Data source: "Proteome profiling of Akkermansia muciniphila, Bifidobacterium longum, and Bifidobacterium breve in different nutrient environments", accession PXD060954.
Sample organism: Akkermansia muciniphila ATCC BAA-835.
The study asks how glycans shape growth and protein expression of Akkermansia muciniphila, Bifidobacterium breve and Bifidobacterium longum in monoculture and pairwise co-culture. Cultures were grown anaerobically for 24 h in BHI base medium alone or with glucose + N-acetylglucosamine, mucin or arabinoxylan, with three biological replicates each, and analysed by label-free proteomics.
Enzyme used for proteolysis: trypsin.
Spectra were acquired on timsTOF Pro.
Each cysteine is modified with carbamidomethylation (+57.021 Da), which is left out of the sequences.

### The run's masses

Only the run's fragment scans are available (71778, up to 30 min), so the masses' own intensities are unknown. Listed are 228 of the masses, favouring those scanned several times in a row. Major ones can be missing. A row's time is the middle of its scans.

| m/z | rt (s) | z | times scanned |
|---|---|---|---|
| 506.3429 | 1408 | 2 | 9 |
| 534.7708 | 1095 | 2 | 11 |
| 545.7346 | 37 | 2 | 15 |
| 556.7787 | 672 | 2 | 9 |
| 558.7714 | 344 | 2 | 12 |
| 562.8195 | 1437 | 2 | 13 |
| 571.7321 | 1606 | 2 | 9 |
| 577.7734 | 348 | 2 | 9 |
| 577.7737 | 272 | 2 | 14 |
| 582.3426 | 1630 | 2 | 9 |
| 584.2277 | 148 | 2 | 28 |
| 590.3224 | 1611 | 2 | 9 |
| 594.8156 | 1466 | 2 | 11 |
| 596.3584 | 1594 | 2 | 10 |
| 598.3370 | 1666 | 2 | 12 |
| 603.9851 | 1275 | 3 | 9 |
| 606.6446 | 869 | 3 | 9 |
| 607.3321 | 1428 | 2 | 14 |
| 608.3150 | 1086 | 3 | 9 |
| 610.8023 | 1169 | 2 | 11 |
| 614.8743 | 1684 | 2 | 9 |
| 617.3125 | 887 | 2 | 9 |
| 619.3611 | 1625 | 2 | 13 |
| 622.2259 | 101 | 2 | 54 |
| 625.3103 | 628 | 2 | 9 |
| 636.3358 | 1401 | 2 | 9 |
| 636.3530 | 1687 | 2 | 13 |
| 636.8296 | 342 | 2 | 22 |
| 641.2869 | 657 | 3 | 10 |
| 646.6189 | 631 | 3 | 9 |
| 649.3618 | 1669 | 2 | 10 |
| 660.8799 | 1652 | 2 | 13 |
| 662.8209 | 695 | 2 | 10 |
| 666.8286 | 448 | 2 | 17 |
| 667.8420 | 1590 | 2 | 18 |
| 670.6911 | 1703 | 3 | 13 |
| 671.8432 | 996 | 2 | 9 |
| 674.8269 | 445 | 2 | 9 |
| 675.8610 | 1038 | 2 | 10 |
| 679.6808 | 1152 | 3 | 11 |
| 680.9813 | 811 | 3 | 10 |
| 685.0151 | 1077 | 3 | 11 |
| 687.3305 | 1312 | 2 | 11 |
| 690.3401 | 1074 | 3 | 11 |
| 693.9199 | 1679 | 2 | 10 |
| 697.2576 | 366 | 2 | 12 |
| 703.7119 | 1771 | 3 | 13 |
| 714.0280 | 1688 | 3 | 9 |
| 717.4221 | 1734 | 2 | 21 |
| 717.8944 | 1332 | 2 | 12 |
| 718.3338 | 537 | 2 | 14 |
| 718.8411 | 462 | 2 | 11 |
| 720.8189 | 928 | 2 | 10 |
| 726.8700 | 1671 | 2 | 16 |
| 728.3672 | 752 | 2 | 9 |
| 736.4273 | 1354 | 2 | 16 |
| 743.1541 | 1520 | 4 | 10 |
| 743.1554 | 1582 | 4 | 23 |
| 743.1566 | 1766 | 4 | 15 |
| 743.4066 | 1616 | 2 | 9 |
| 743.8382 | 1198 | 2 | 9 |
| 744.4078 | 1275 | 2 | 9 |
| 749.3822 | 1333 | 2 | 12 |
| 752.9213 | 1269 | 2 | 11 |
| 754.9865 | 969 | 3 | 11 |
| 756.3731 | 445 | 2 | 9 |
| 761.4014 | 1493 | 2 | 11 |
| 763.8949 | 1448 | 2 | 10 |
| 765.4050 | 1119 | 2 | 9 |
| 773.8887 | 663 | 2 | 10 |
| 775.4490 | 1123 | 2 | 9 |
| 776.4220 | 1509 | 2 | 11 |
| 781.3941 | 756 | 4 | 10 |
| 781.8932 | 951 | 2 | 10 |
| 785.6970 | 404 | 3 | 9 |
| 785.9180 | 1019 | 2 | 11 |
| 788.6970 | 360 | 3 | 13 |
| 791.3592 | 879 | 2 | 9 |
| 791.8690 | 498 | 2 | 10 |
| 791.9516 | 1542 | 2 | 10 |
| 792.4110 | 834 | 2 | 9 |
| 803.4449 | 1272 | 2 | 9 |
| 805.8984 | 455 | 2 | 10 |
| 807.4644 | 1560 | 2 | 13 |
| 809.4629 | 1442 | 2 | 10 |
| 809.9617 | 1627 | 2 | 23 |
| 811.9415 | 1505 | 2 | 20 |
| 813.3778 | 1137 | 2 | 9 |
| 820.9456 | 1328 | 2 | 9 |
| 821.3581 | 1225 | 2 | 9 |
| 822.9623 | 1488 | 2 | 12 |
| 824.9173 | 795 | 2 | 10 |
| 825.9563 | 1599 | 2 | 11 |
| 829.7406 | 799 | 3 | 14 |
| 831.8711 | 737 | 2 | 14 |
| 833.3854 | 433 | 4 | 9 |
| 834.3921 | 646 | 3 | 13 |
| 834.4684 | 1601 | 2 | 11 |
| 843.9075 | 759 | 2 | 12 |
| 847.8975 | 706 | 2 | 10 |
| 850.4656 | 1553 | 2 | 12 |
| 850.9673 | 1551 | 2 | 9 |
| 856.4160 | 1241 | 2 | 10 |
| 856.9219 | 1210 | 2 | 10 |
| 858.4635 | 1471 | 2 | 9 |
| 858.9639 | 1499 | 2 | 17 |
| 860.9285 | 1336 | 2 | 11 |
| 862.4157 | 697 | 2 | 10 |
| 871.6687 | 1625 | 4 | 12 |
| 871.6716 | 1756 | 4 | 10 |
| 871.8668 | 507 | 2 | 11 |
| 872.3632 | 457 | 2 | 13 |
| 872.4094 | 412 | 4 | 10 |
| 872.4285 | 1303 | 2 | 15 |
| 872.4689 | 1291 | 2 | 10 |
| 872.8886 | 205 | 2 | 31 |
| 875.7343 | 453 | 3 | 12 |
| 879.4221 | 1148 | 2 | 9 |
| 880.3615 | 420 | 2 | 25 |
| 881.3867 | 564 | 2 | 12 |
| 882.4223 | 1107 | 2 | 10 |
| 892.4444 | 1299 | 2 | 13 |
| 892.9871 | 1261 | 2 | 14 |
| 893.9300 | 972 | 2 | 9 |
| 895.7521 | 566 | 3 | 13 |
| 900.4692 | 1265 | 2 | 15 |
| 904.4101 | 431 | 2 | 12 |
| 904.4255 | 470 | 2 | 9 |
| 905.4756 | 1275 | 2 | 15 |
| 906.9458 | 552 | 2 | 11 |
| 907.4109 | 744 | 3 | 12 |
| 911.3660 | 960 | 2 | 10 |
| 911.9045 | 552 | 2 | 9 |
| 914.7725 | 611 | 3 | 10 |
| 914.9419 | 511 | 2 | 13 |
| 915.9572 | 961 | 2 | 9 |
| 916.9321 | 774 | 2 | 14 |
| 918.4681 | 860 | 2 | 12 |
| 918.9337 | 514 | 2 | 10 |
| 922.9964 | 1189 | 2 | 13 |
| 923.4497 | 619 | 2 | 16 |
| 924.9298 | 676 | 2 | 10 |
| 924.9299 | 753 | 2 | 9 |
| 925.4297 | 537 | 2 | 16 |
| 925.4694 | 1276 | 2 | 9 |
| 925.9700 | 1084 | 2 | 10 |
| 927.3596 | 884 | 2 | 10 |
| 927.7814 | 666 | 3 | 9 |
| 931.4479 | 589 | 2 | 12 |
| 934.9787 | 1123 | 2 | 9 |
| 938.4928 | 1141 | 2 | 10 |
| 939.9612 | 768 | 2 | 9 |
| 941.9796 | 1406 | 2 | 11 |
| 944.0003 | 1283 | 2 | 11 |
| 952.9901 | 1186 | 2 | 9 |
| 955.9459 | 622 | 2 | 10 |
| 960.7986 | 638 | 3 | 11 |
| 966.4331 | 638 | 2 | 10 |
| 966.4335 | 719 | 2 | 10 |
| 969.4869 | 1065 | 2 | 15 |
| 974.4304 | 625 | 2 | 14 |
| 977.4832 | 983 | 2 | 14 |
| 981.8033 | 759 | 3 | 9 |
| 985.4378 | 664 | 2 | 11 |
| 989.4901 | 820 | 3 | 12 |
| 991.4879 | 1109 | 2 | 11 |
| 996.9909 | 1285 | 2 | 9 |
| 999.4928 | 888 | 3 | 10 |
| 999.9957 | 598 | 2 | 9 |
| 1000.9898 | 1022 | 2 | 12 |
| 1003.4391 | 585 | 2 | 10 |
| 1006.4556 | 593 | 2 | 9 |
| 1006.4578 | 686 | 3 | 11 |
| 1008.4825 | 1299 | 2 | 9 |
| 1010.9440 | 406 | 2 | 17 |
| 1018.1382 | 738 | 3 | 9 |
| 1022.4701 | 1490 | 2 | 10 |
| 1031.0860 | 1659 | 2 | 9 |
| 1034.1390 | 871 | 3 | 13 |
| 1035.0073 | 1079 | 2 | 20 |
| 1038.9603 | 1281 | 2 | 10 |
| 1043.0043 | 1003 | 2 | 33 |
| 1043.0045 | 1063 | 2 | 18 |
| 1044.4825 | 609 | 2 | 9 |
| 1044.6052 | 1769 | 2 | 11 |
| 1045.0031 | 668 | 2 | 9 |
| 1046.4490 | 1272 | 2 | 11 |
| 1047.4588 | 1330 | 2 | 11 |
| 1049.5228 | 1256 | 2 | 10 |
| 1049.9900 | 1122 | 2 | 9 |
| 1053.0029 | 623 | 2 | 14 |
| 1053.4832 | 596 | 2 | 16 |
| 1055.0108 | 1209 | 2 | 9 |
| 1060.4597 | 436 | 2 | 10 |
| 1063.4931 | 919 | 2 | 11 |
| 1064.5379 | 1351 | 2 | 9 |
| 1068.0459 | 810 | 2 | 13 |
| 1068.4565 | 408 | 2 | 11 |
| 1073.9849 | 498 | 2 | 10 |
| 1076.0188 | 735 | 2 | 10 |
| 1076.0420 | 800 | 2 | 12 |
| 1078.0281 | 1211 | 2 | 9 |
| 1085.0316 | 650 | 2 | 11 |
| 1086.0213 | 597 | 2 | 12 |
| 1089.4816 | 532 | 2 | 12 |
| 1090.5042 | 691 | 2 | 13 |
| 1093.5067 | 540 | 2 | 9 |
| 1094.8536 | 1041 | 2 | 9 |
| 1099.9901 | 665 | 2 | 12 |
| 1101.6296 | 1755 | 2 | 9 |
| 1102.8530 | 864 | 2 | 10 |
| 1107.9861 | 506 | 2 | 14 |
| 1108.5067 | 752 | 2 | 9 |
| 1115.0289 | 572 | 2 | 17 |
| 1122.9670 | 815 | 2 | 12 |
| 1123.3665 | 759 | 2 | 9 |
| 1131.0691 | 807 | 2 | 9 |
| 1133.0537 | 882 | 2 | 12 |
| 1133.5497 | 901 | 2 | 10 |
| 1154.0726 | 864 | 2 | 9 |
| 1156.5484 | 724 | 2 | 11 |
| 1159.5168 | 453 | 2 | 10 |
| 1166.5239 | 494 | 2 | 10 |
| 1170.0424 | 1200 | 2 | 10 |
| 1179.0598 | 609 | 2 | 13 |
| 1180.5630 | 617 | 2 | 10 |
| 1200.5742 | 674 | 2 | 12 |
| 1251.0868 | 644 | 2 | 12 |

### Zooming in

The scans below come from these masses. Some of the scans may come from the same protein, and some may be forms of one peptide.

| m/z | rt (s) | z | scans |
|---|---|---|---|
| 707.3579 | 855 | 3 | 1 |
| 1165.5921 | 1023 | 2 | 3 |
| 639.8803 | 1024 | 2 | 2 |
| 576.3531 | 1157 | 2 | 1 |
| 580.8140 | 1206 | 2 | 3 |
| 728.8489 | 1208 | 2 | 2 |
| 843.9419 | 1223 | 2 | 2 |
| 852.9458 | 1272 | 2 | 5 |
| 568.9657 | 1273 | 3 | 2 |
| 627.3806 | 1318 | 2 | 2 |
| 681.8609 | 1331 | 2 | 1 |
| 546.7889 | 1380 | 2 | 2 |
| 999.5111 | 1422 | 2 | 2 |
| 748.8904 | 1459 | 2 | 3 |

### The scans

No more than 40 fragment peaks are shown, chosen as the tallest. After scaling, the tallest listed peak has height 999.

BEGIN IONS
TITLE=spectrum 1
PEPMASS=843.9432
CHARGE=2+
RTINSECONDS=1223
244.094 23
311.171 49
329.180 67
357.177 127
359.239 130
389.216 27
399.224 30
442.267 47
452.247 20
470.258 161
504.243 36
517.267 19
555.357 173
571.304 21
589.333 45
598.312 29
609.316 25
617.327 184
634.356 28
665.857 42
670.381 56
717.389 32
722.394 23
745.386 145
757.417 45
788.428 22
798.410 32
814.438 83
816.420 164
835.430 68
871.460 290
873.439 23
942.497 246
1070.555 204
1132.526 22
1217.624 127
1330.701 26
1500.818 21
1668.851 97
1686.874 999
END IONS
Peptide call: ADGILFQAGGSDPVALR
P(correct): 0.99
Protein: AMP-dependent synthetase and ligase (Amuc_1720, B2UMI2)
Fragment annotation: 244.09 [b3], 329.18 [a4], 357.18 [b4], 359.24 [y3], 389.22 [internal-LFQ], 399.22 [internal-DGIL], 442.27 [a5], 452.25 [b5-H2O], 470.26 [b5], 555.36 [y5], 589.33 [a6], 609.32 [y12 2+], 617.33 [b6], 665.86 [y13 2+], 670.38 [y6], 717.39 [a7], 722.39 [y14 2+], 745.39 [b7], 757.42 [y7], 788.43 [a8], 798.41 [b8-H2O], 814.44 [y8], 816.42 [b8], 835.43 [precursor-NH3 2+], 871.46 [y9], 873.44 [b9], 942.50 [y10], 1070.56 [y11], 1132.53 [b12], 1217.62 [y12], 1330.70 [y13], 1500.82 [y15], 1686.87 [precursor]

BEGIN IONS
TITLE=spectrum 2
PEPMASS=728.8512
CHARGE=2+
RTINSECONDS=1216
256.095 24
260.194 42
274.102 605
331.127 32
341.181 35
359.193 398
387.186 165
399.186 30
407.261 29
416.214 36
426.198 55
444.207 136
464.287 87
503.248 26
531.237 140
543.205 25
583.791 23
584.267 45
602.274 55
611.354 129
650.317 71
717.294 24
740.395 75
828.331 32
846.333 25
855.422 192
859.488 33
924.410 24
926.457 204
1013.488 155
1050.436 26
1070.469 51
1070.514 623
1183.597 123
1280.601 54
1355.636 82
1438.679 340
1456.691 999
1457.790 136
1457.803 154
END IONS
Peptide call: TGDIGSADEFGFLK
P(correct): 0.99
Protein: AMP-dependent synthetase and ligase (Amuc_1720, B2UMI2)
Fragment annotation: 256.10 [b3-H2O], 260.19 [y2], 274.10 [b3], 359.19 [a4], 387.19 [b4], 407.26 [y3], 416.21 [a5], 426.20 [b5-H2O], 444.21 [b5], 464.29 [y4], 503.25 [a6], 531.24 [b6], 583.79 [y11-NH3 2+], 584.27 [b7-H2O], 602.27 [b7], 611.35 [y5], 717.29 [b8], 740.40 [y6], 828.33 [b9-H2O], 846.33 [b9], 855.42 [y7], 926.46 [y8], 1013.49 [y9], 1050.44 [b11], 1070.51 [y10], 1183.60 [y11], 1280.60 [y12-H2O], 1355.64 [y13], 1456.69 [precursor]

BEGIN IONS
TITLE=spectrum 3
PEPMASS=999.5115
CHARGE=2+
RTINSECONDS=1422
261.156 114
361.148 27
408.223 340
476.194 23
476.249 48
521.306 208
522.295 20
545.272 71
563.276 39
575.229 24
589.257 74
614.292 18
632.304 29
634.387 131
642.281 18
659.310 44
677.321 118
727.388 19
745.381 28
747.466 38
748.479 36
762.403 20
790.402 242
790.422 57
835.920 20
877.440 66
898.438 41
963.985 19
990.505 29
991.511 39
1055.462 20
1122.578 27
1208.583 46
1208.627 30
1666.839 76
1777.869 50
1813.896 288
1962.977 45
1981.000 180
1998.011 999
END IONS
Peptide call: AIFGSSNLSDSGDLLIFNK
P(correct): 0.99
Protein: AMP-dependent synthetase and ligase (Amuc_1720, B2UMI2)
Fragment annotation: 261.16 [y2], 408.22 [y3], 476.25 [b5], 521.31 [y4], 545.27 [b6-H2O], 563.28 [b6], 634.39 [y5], 659.31 [b7-H2O], 677.32 [b7], 747.47 [y6], 790.40 [b8], 877.44 [b9], 898.44 [y17-H2O 2+], 963.99 [y18 2+], 990.51 [precursor-H2O 2+], 1208.63 [y11], 1666.84 [y16], 1813.90 [y17], 1998.01 [precursor]

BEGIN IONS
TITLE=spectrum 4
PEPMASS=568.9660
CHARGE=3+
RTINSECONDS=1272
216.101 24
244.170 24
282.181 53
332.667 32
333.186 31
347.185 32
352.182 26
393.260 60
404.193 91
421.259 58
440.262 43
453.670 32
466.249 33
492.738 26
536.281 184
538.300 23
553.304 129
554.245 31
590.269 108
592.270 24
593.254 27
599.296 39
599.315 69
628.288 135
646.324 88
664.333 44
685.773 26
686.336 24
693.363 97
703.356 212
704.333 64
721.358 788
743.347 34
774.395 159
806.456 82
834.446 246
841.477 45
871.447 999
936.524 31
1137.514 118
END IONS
Peptide call: HGLIDQGLPALWCPK
P(correct): 0.99
Protein: AMP-dependent synthetase and ligase (Amuc_1720, B2UMI2)
Fragment annotation: 244.17 [y2], 282.18 [internal-LPA], 352.18 [y5 2+], 393.26 [a4], 404.19 [y3], 421.26 [b4], 466.25 [b9 2+], 536.28 [b5], 590.27 [y4], 628.29 [internal-PALWC], 646.32 [b6-H2O], 664.33 [b6], 686.34 [y5-NH3], 693.36 [a7], 703.36 [y5], 704.33 [b7-NH3], 721.36 [b7], 774.40 [y6], 834.45 [b8], 871.45 [y7]

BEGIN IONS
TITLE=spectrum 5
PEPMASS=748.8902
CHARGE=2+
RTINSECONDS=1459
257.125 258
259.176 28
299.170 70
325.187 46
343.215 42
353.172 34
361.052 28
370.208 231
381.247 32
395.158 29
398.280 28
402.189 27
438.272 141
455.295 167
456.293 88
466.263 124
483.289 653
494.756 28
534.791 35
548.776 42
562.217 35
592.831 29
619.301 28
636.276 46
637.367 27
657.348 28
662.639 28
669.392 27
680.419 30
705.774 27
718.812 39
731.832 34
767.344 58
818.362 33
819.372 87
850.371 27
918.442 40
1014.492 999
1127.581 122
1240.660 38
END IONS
Peptide call: GQALLPVFYEMTK
P(correct): 0.90
Protein: Transcriptional regulator, HxlR family (Amuc_0684, B2UPY6)
Fragment annotation: 257.13 [b3], 370.21 [b4], 455.30 [a5], 466.26 [b5-NH3], 483.29 [b5], 767.34 [internal-PVFYEM], 818.36 [y6], 1014.49 [y8], 1127.58 [y9], 1240.66 [y10]

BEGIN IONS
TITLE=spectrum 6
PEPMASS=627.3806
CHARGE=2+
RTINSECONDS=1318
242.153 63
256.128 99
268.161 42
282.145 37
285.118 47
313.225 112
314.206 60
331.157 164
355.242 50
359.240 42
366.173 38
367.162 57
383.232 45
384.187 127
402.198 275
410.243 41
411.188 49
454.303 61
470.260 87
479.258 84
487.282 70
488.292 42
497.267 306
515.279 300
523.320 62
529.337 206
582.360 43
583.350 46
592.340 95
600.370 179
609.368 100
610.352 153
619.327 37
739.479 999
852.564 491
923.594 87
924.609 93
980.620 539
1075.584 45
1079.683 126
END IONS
Peptide call: SSVGALLPGIAIR
P(correct): 0.99
Protein: AMP-dependent synthetase and ligase (Amuc_1720, B2UMI2)
Fragment annotation: 256.13 [b3-H2O], 331.16 [b4], 359.24 [y3], 384.19 [b5-H2O], 402.20 [b5], 487.28 [a6], 497.27 [b6-H2O], 515.28 [b6], 529.34 [y5], 609.37 [y6-NH3], 610.35 [b7-H2O], 739.48 [y7], 852.56 [y8], 923.59 [y9], 980.62 [y10], 1079.68 [y11]

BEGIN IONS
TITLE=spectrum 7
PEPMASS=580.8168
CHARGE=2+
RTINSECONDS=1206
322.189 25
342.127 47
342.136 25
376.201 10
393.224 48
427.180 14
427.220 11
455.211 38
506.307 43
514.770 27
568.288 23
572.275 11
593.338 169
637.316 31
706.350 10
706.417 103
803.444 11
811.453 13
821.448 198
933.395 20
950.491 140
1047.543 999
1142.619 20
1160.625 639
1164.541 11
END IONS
Peptide call: LPEDLSIAFR
P(correct): 0.99
Protein: AMP-dependent synthetase and ligase (Amuc_1720, B2UMI2)
Fragment annotation: 322.19 [y2], 342.13 [internal-PED], 376.20 [y3-NH3], 393.22 [y3], 427.22 [a4], 455.21 [b4], 506.31 [y4], 593.34 [y5], 637.32 [b6-H2O], 706.42 [y6], 803.44 [y7-H2O], 821.45 [y7], 950.49 [y8], 1047.54 [y9], 1160.63 [precursor]

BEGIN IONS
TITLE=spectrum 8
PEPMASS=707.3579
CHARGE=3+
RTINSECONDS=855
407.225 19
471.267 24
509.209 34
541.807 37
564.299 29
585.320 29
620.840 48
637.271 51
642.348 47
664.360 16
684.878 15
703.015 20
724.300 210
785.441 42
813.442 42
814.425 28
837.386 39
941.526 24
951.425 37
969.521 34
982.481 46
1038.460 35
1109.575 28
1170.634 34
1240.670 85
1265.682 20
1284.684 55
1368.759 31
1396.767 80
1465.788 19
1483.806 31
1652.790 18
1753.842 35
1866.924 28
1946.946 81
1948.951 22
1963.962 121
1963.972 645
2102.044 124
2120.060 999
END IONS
Peptide call: GVPLTHHNLLSNISQCSSR
P(correct): 0.99
Protein: AMP-dependent synthetase and ligase (Amuc_1720, B2UMI2)
Fragment annotation: 509.21 [y4], 541.81 [b10 2+], 585.32 [b11 2+], 637.27 [y5], 642.35 [b12 2+], 724.30 [y6], 837.39 [y7], 941.53 [a9], 951.43 [y8], 969.52 [b9], 982.48 [y17 2+], 1038.46 [y9], 1265.68 [b12-H2O], 1396.77 [b13], 1465.79 [b14-H2O], 1483.81 [b14], 1652.79 [y14], 1753.84 [y15], 1866.92 [y16], 1946.95 [y17-NH3], 1963.97 [y17], 2120.06 [precursor]

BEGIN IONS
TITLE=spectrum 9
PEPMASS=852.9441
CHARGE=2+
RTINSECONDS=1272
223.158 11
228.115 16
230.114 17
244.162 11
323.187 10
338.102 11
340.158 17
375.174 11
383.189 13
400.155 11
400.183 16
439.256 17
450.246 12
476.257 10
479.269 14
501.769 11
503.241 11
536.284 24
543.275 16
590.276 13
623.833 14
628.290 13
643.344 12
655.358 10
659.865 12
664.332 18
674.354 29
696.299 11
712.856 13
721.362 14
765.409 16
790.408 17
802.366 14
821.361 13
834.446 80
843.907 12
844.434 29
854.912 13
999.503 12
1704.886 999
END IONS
Same neutral mass as scan 4, in a different charge state and at about the same time. The peaks in common include scan 4's b5, b6, b7, b8, y2 and y4.
Peptide call: HGLIDQGLPALWCPK
P(correct): 0.90
Protein: AMP-dependent synthetase and ligase (Amuc_1720, B2UMI2)
Fragment annotation: 244.16 [y2], 501.77 [b10 2+], 536.28 [b5], 590.28 [y4], 664.33 [b6], 721.36 [b7], 834.45 [b8], 844.43 [precursor-NH3 2+], 1704.89 [precursor]

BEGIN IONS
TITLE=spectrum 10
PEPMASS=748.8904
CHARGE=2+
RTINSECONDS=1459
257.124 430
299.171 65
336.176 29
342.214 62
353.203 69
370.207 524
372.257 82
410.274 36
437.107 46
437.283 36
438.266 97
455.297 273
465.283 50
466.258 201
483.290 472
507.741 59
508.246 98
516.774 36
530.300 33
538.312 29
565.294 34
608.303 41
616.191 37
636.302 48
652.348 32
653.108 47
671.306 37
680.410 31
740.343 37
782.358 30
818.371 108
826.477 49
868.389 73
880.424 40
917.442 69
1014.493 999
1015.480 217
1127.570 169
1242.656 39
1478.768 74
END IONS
Same precursor as scan 5 and at about the same time. Recurring here: scan 5's b3, b4, b5, y6, y8 and y9.
Peptide call: GQALLPVFYEMTK
P(correct): 0.99
Protein: Transcriptional regulator, HxlR family (Amuc_0684, B2UPY6)
Fragment annotation: 257.12 [b3], 342.21 [a4], 370.21 [b4], 455.30 [a5], 465.28 [b5-H2O], 483.29 [b5], 508.25 [y4], 636.30 [internal-PVFYE], 671.31 [y5], 818.37 [y6], 826.48 [b8], 917.44 [y7], 1014.49 [y8], 1127.57 [y9]

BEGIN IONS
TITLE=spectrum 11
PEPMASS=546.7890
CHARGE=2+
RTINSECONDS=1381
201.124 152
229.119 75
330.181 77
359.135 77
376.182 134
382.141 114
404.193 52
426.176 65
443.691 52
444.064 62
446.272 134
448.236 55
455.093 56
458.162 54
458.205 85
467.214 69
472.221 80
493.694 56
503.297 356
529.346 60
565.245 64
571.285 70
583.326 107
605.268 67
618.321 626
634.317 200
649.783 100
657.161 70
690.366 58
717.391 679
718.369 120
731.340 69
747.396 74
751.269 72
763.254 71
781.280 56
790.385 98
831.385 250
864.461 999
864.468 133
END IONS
Peptide call: DIFVDGWLK
P(correct): 0.99
Protein: AMP-dependent synthetase and ligase (Amuc_1720, B2UMI2)
Fragment annotation: 201.12 [a2], 229.12 [b2], 359.14 [internal-DGW], 376.18 [b3], 446.27 [y3], 458.21 [internal-VDGW], 472.22 [internal-DGWL], 503.30 [y4], 618.32 [y5], 717.39 [y6], 864.46 [y7]

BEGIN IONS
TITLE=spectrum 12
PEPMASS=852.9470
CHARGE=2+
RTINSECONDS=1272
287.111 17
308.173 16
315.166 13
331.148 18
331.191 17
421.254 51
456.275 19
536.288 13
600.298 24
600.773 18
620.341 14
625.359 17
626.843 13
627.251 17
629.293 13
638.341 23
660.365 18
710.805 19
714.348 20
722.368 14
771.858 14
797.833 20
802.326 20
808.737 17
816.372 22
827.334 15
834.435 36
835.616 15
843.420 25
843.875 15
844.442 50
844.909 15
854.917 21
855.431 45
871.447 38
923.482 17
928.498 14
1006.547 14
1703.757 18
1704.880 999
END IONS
The same neutral mass as scan 4, at another charge and at about the same time. Shared peaks include scan 4's b4, b5, b8 and y7.
Peptide call: HGLIDQGLPALWCPK
P(correct): 0.90
Protein: AMP-dependent synthetase and ligase (Amuc_1720, B2UMI2)
Fragment annotation: 308.17 [b3], 421.25 [b4], 536.29 [b5], 722.37 [b13-H2O 2+], 834.44 [b8], 844.44 [precursor-NH3 2+], 871.45 [y7], 1704.88 [precursor]

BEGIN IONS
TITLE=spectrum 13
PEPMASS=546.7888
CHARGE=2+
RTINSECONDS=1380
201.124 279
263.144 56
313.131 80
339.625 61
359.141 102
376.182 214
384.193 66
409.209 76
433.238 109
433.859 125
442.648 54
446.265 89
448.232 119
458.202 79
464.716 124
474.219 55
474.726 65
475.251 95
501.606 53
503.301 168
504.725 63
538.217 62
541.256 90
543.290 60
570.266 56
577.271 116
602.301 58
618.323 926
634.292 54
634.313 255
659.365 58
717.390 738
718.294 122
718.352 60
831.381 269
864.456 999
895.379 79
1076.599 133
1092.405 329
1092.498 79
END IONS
Same precursor as scan 11 and at about the same time. Recurring here: scan 11's b3, y3, y4, y5, y6 and y7.
Peptide call: DIFVDGWLK
P(correct): 0.99
Protein: AMP-dependent synthetase and ligase (Amuc_1720, B2UMI2)
Fragment annotation: 201.12 [a2], 376.18 [b3], 446.27 [y3], 458.20 [internal-VDGW], 475.25 [b4], 503.30 [y4], 618.32 [y5], 717.39 [y6], 864.46 [y7]

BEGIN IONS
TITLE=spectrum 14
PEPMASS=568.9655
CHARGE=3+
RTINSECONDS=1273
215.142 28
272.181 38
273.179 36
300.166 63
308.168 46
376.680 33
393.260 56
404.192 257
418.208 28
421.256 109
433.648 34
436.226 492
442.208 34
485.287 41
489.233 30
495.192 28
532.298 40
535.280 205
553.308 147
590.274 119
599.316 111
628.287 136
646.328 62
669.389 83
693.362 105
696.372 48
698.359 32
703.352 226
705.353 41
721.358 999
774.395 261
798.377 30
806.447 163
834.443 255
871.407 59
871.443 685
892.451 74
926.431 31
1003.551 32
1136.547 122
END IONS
The same neutral mass as scan 9, at another charge and at about the same time. Shared peaks include that scan's b7, b8 and y4.
Peptide call: HGLIDQGLPALWCPK
P(correct): 0.99
Protein: AMP-dependent synthetase and ligase (Amuc_1720, B2UMI2)
Fragment annotation: 300.17 [internal-LW], 308.17 [b3], 393.26 [a4], 404.19 [y3], 421.26 [b4], 436.23 [y7 2+], 590.27 [y4], 628.29 [internal-PALWC], 646.33 [b6-H2O], 693.36 [a7], 703.35 [y5], 721.36 [b7], 774.40 [y6], 806.45 [a8], 834.44 [b8], 871.44 [y7]

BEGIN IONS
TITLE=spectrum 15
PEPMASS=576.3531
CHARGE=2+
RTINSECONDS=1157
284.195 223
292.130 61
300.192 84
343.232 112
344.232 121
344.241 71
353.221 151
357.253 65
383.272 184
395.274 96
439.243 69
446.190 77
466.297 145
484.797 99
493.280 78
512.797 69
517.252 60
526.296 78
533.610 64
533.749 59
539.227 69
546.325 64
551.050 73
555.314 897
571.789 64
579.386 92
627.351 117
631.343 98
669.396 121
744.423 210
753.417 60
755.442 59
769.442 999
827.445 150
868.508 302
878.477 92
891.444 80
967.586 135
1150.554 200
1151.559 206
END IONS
Peptide call: IAVVTIPDPVK
P(correct): 0.99
Protein: AMP-dependent synthetase and ligase (Amuc_1720, B2UMI2)
Fragment annotation: 284.20 [b3], 300.19 [internal-VVT], 343.23 [y3], 383.27 [b4], 466.30 [b5-H2O], 555.31 [y5], 579.39 [b6-H2O], 769.44 [y7], 868.51 [y8], 967.59 [y9]

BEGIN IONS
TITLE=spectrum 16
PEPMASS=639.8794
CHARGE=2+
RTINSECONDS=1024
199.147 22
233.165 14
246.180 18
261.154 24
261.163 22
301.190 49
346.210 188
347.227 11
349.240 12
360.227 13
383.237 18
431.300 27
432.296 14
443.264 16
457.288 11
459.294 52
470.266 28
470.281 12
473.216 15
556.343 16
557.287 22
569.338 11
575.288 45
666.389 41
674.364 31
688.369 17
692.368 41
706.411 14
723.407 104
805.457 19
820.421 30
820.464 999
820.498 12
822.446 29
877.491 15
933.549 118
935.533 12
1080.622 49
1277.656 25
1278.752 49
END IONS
Peptide call: VVFLPGPVSHVK
P(correct): 0.99
Protein: AMP-dependent synthetase and ligase (Amuc_1720, B2UMI2)
Fragment annotation: 199.15 [b2], 246.18 [y2], 346.21 [b3], 360.23 [internal-VFL], 383.24 [y3], 431.30 [a4], 459.29 [b4], 470.27 [y4], 556.34 [b5], 569.34 [y5], 575.29 [internal-PGPVSH], 666.39 [y6], 723.41 [y7], 820.46 [y8], 933.55 [y9], 1080.62 [y10], 1278.75 [precursor]

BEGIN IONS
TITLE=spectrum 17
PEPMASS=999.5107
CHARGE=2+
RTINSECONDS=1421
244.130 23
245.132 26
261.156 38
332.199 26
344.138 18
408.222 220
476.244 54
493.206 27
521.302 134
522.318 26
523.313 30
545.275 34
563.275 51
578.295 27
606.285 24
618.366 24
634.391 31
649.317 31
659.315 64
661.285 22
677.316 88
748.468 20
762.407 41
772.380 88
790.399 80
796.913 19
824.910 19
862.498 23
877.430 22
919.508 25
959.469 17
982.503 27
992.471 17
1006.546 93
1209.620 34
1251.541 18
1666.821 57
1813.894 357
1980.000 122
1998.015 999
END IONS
Same precursor as scan 3 and at about the same time. Shared peaks include scan 3's b8, b9, y2, y3, y4, y5, y16 and y17.
Peptide call: AIFGSSNLSDSGDLLIFNK
P(correct): 0.99
Protein: AMP-dependent synthetase and ligase (Amuc_1720, B2UMI2)
Fragment annotation: 244.13 [y2-NH3], 261.16 [y2], 332.20 [b3], 408.22 [y3], 476.24 [b5], 521.30 [y4], 545.28 [b6-H2O], 563.28 [b6], 634.39 [y5], 659.32 [b7-H2O], 677.32 [b7], 762.41 [a8], 772.38 [b8-H2O], 790.40 [b8], 824.91 [y16-H2O 2+], 862.50 [y7], 877.43 [b9], 919.51 [y8], 992.47 [b10], 1006.55 [y9], 1251.54 [b13], 1666.82 [y16], 1813.89 [y17], 1998.02 [precursor]

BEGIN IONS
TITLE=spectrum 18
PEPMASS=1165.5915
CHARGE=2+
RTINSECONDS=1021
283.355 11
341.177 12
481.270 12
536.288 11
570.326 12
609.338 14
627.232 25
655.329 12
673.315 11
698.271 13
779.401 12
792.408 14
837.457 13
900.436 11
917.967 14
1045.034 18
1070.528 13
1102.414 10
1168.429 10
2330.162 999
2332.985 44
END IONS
Peptide call: unidentified

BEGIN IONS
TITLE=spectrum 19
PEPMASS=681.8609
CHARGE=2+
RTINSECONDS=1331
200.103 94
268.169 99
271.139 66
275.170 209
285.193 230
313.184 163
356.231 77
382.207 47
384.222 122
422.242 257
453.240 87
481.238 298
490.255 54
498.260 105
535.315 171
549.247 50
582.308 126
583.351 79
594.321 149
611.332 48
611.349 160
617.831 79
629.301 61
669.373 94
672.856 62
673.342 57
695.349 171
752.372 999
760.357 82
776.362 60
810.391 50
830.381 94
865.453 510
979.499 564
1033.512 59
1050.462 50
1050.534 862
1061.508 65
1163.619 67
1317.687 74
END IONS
Peptide call: GAAIANLGCLFAGK
P(correct): 0.99
Protein: AMP-dependent synthetase and ligase (Amuc_1720, B2UMI2)
Fragment annotation: 200.10 [b3], 275.17 [y3], 285.19 [a4], 313.18 [b4], 384.22 [b5], 422.24 [y4], 481.24 [b6-NH3], 490.26 [y9 2+], 498.26 [b6], 535.32 [y5], 582.31 [y11 2+], 583.35 [a7], 594.32 [b7-NH3], 611.35 [b7], 617.83 [y12 2+], 672.86 [precursor-H2O 2+], 673.34 [precursor-NH3 2+], 695.35 [y6], 752.37 [y7], 810.39 [b9-H2O], 865.45 [y8], 979.50 [y9], 1033.51 [y10-NH3], 1050.53 [y10], 1163.62 [y11]

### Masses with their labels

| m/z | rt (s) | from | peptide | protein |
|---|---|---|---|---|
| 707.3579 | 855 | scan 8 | GVPLTHHNLLSNISQCSSR | AMP-dependent synthetase and ligase (B2UMI2) |
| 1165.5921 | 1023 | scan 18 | no label | - |
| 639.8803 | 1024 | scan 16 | VVFLPGPVSHVK | AMP-dependent synthetase and ligase (B2UMI2) |
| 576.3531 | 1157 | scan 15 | IAVVTIPDPVK | AMP-dependent synthetase and ligase (B2UMI2) |
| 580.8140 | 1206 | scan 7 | LPEDLSIAFR | AMP-dependent synthetase and ligase (B2UMI2) |
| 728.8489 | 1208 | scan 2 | TGDIGSADEFGFLK | AMP-dependent synthetase and ligase (B2UMI2) |
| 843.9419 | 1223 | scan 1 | ADGILFQAGGSDPVALR | AMP-dependent synthetase and ligase (B2UMI2) |
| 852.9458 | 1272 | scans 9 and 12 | HGLIDQGLPALWCPK | AMP-dependent synthetase and ligase (B2UMI2) |
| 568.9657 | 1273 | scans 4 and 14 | HGLIDQGLPALWCPK | AMP-dependent synthetase and ligase (B2UMI2) |
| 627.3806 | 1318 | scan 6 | SSVGALLPGIAIR | AMP-dependent synthetase and ligase (B2UMI2) |
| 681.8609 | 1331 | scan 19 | GAAIANLGCLFAGK | AMP-dependent synthetase and ligase (B2UMI2) |
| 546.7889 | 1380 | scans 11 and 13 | DIFVDGWLK | AMP-dependent synthetase and ligase (B2UMI2) |
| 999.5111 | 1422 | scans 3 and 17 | AIFGSSNLSDSGDLLIFNK | AMP-dependent synthetase and ligase (B2UMI2) |
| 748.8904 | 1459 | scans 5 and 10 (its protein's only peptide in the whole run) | GQALLPVFYEMTK | Transcriptional regulator, HxlR family (B2UPY6) (rests on one peptide) |

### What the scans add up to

- Scans 1, 2, 3, 4, 6, 7, 8, 9, 11, 12, 13, 14, 15, 16, 17 and 19: 11 peptides of AMP-dependent synthetase and ligase (Amuc_1720, B2UMI2). These scans cover residues 2-20, 61-77, 90-101, 246-259, 364-382, 473-482, 525-537, 575-597, 637-647 and 671-685 of its 720 residues.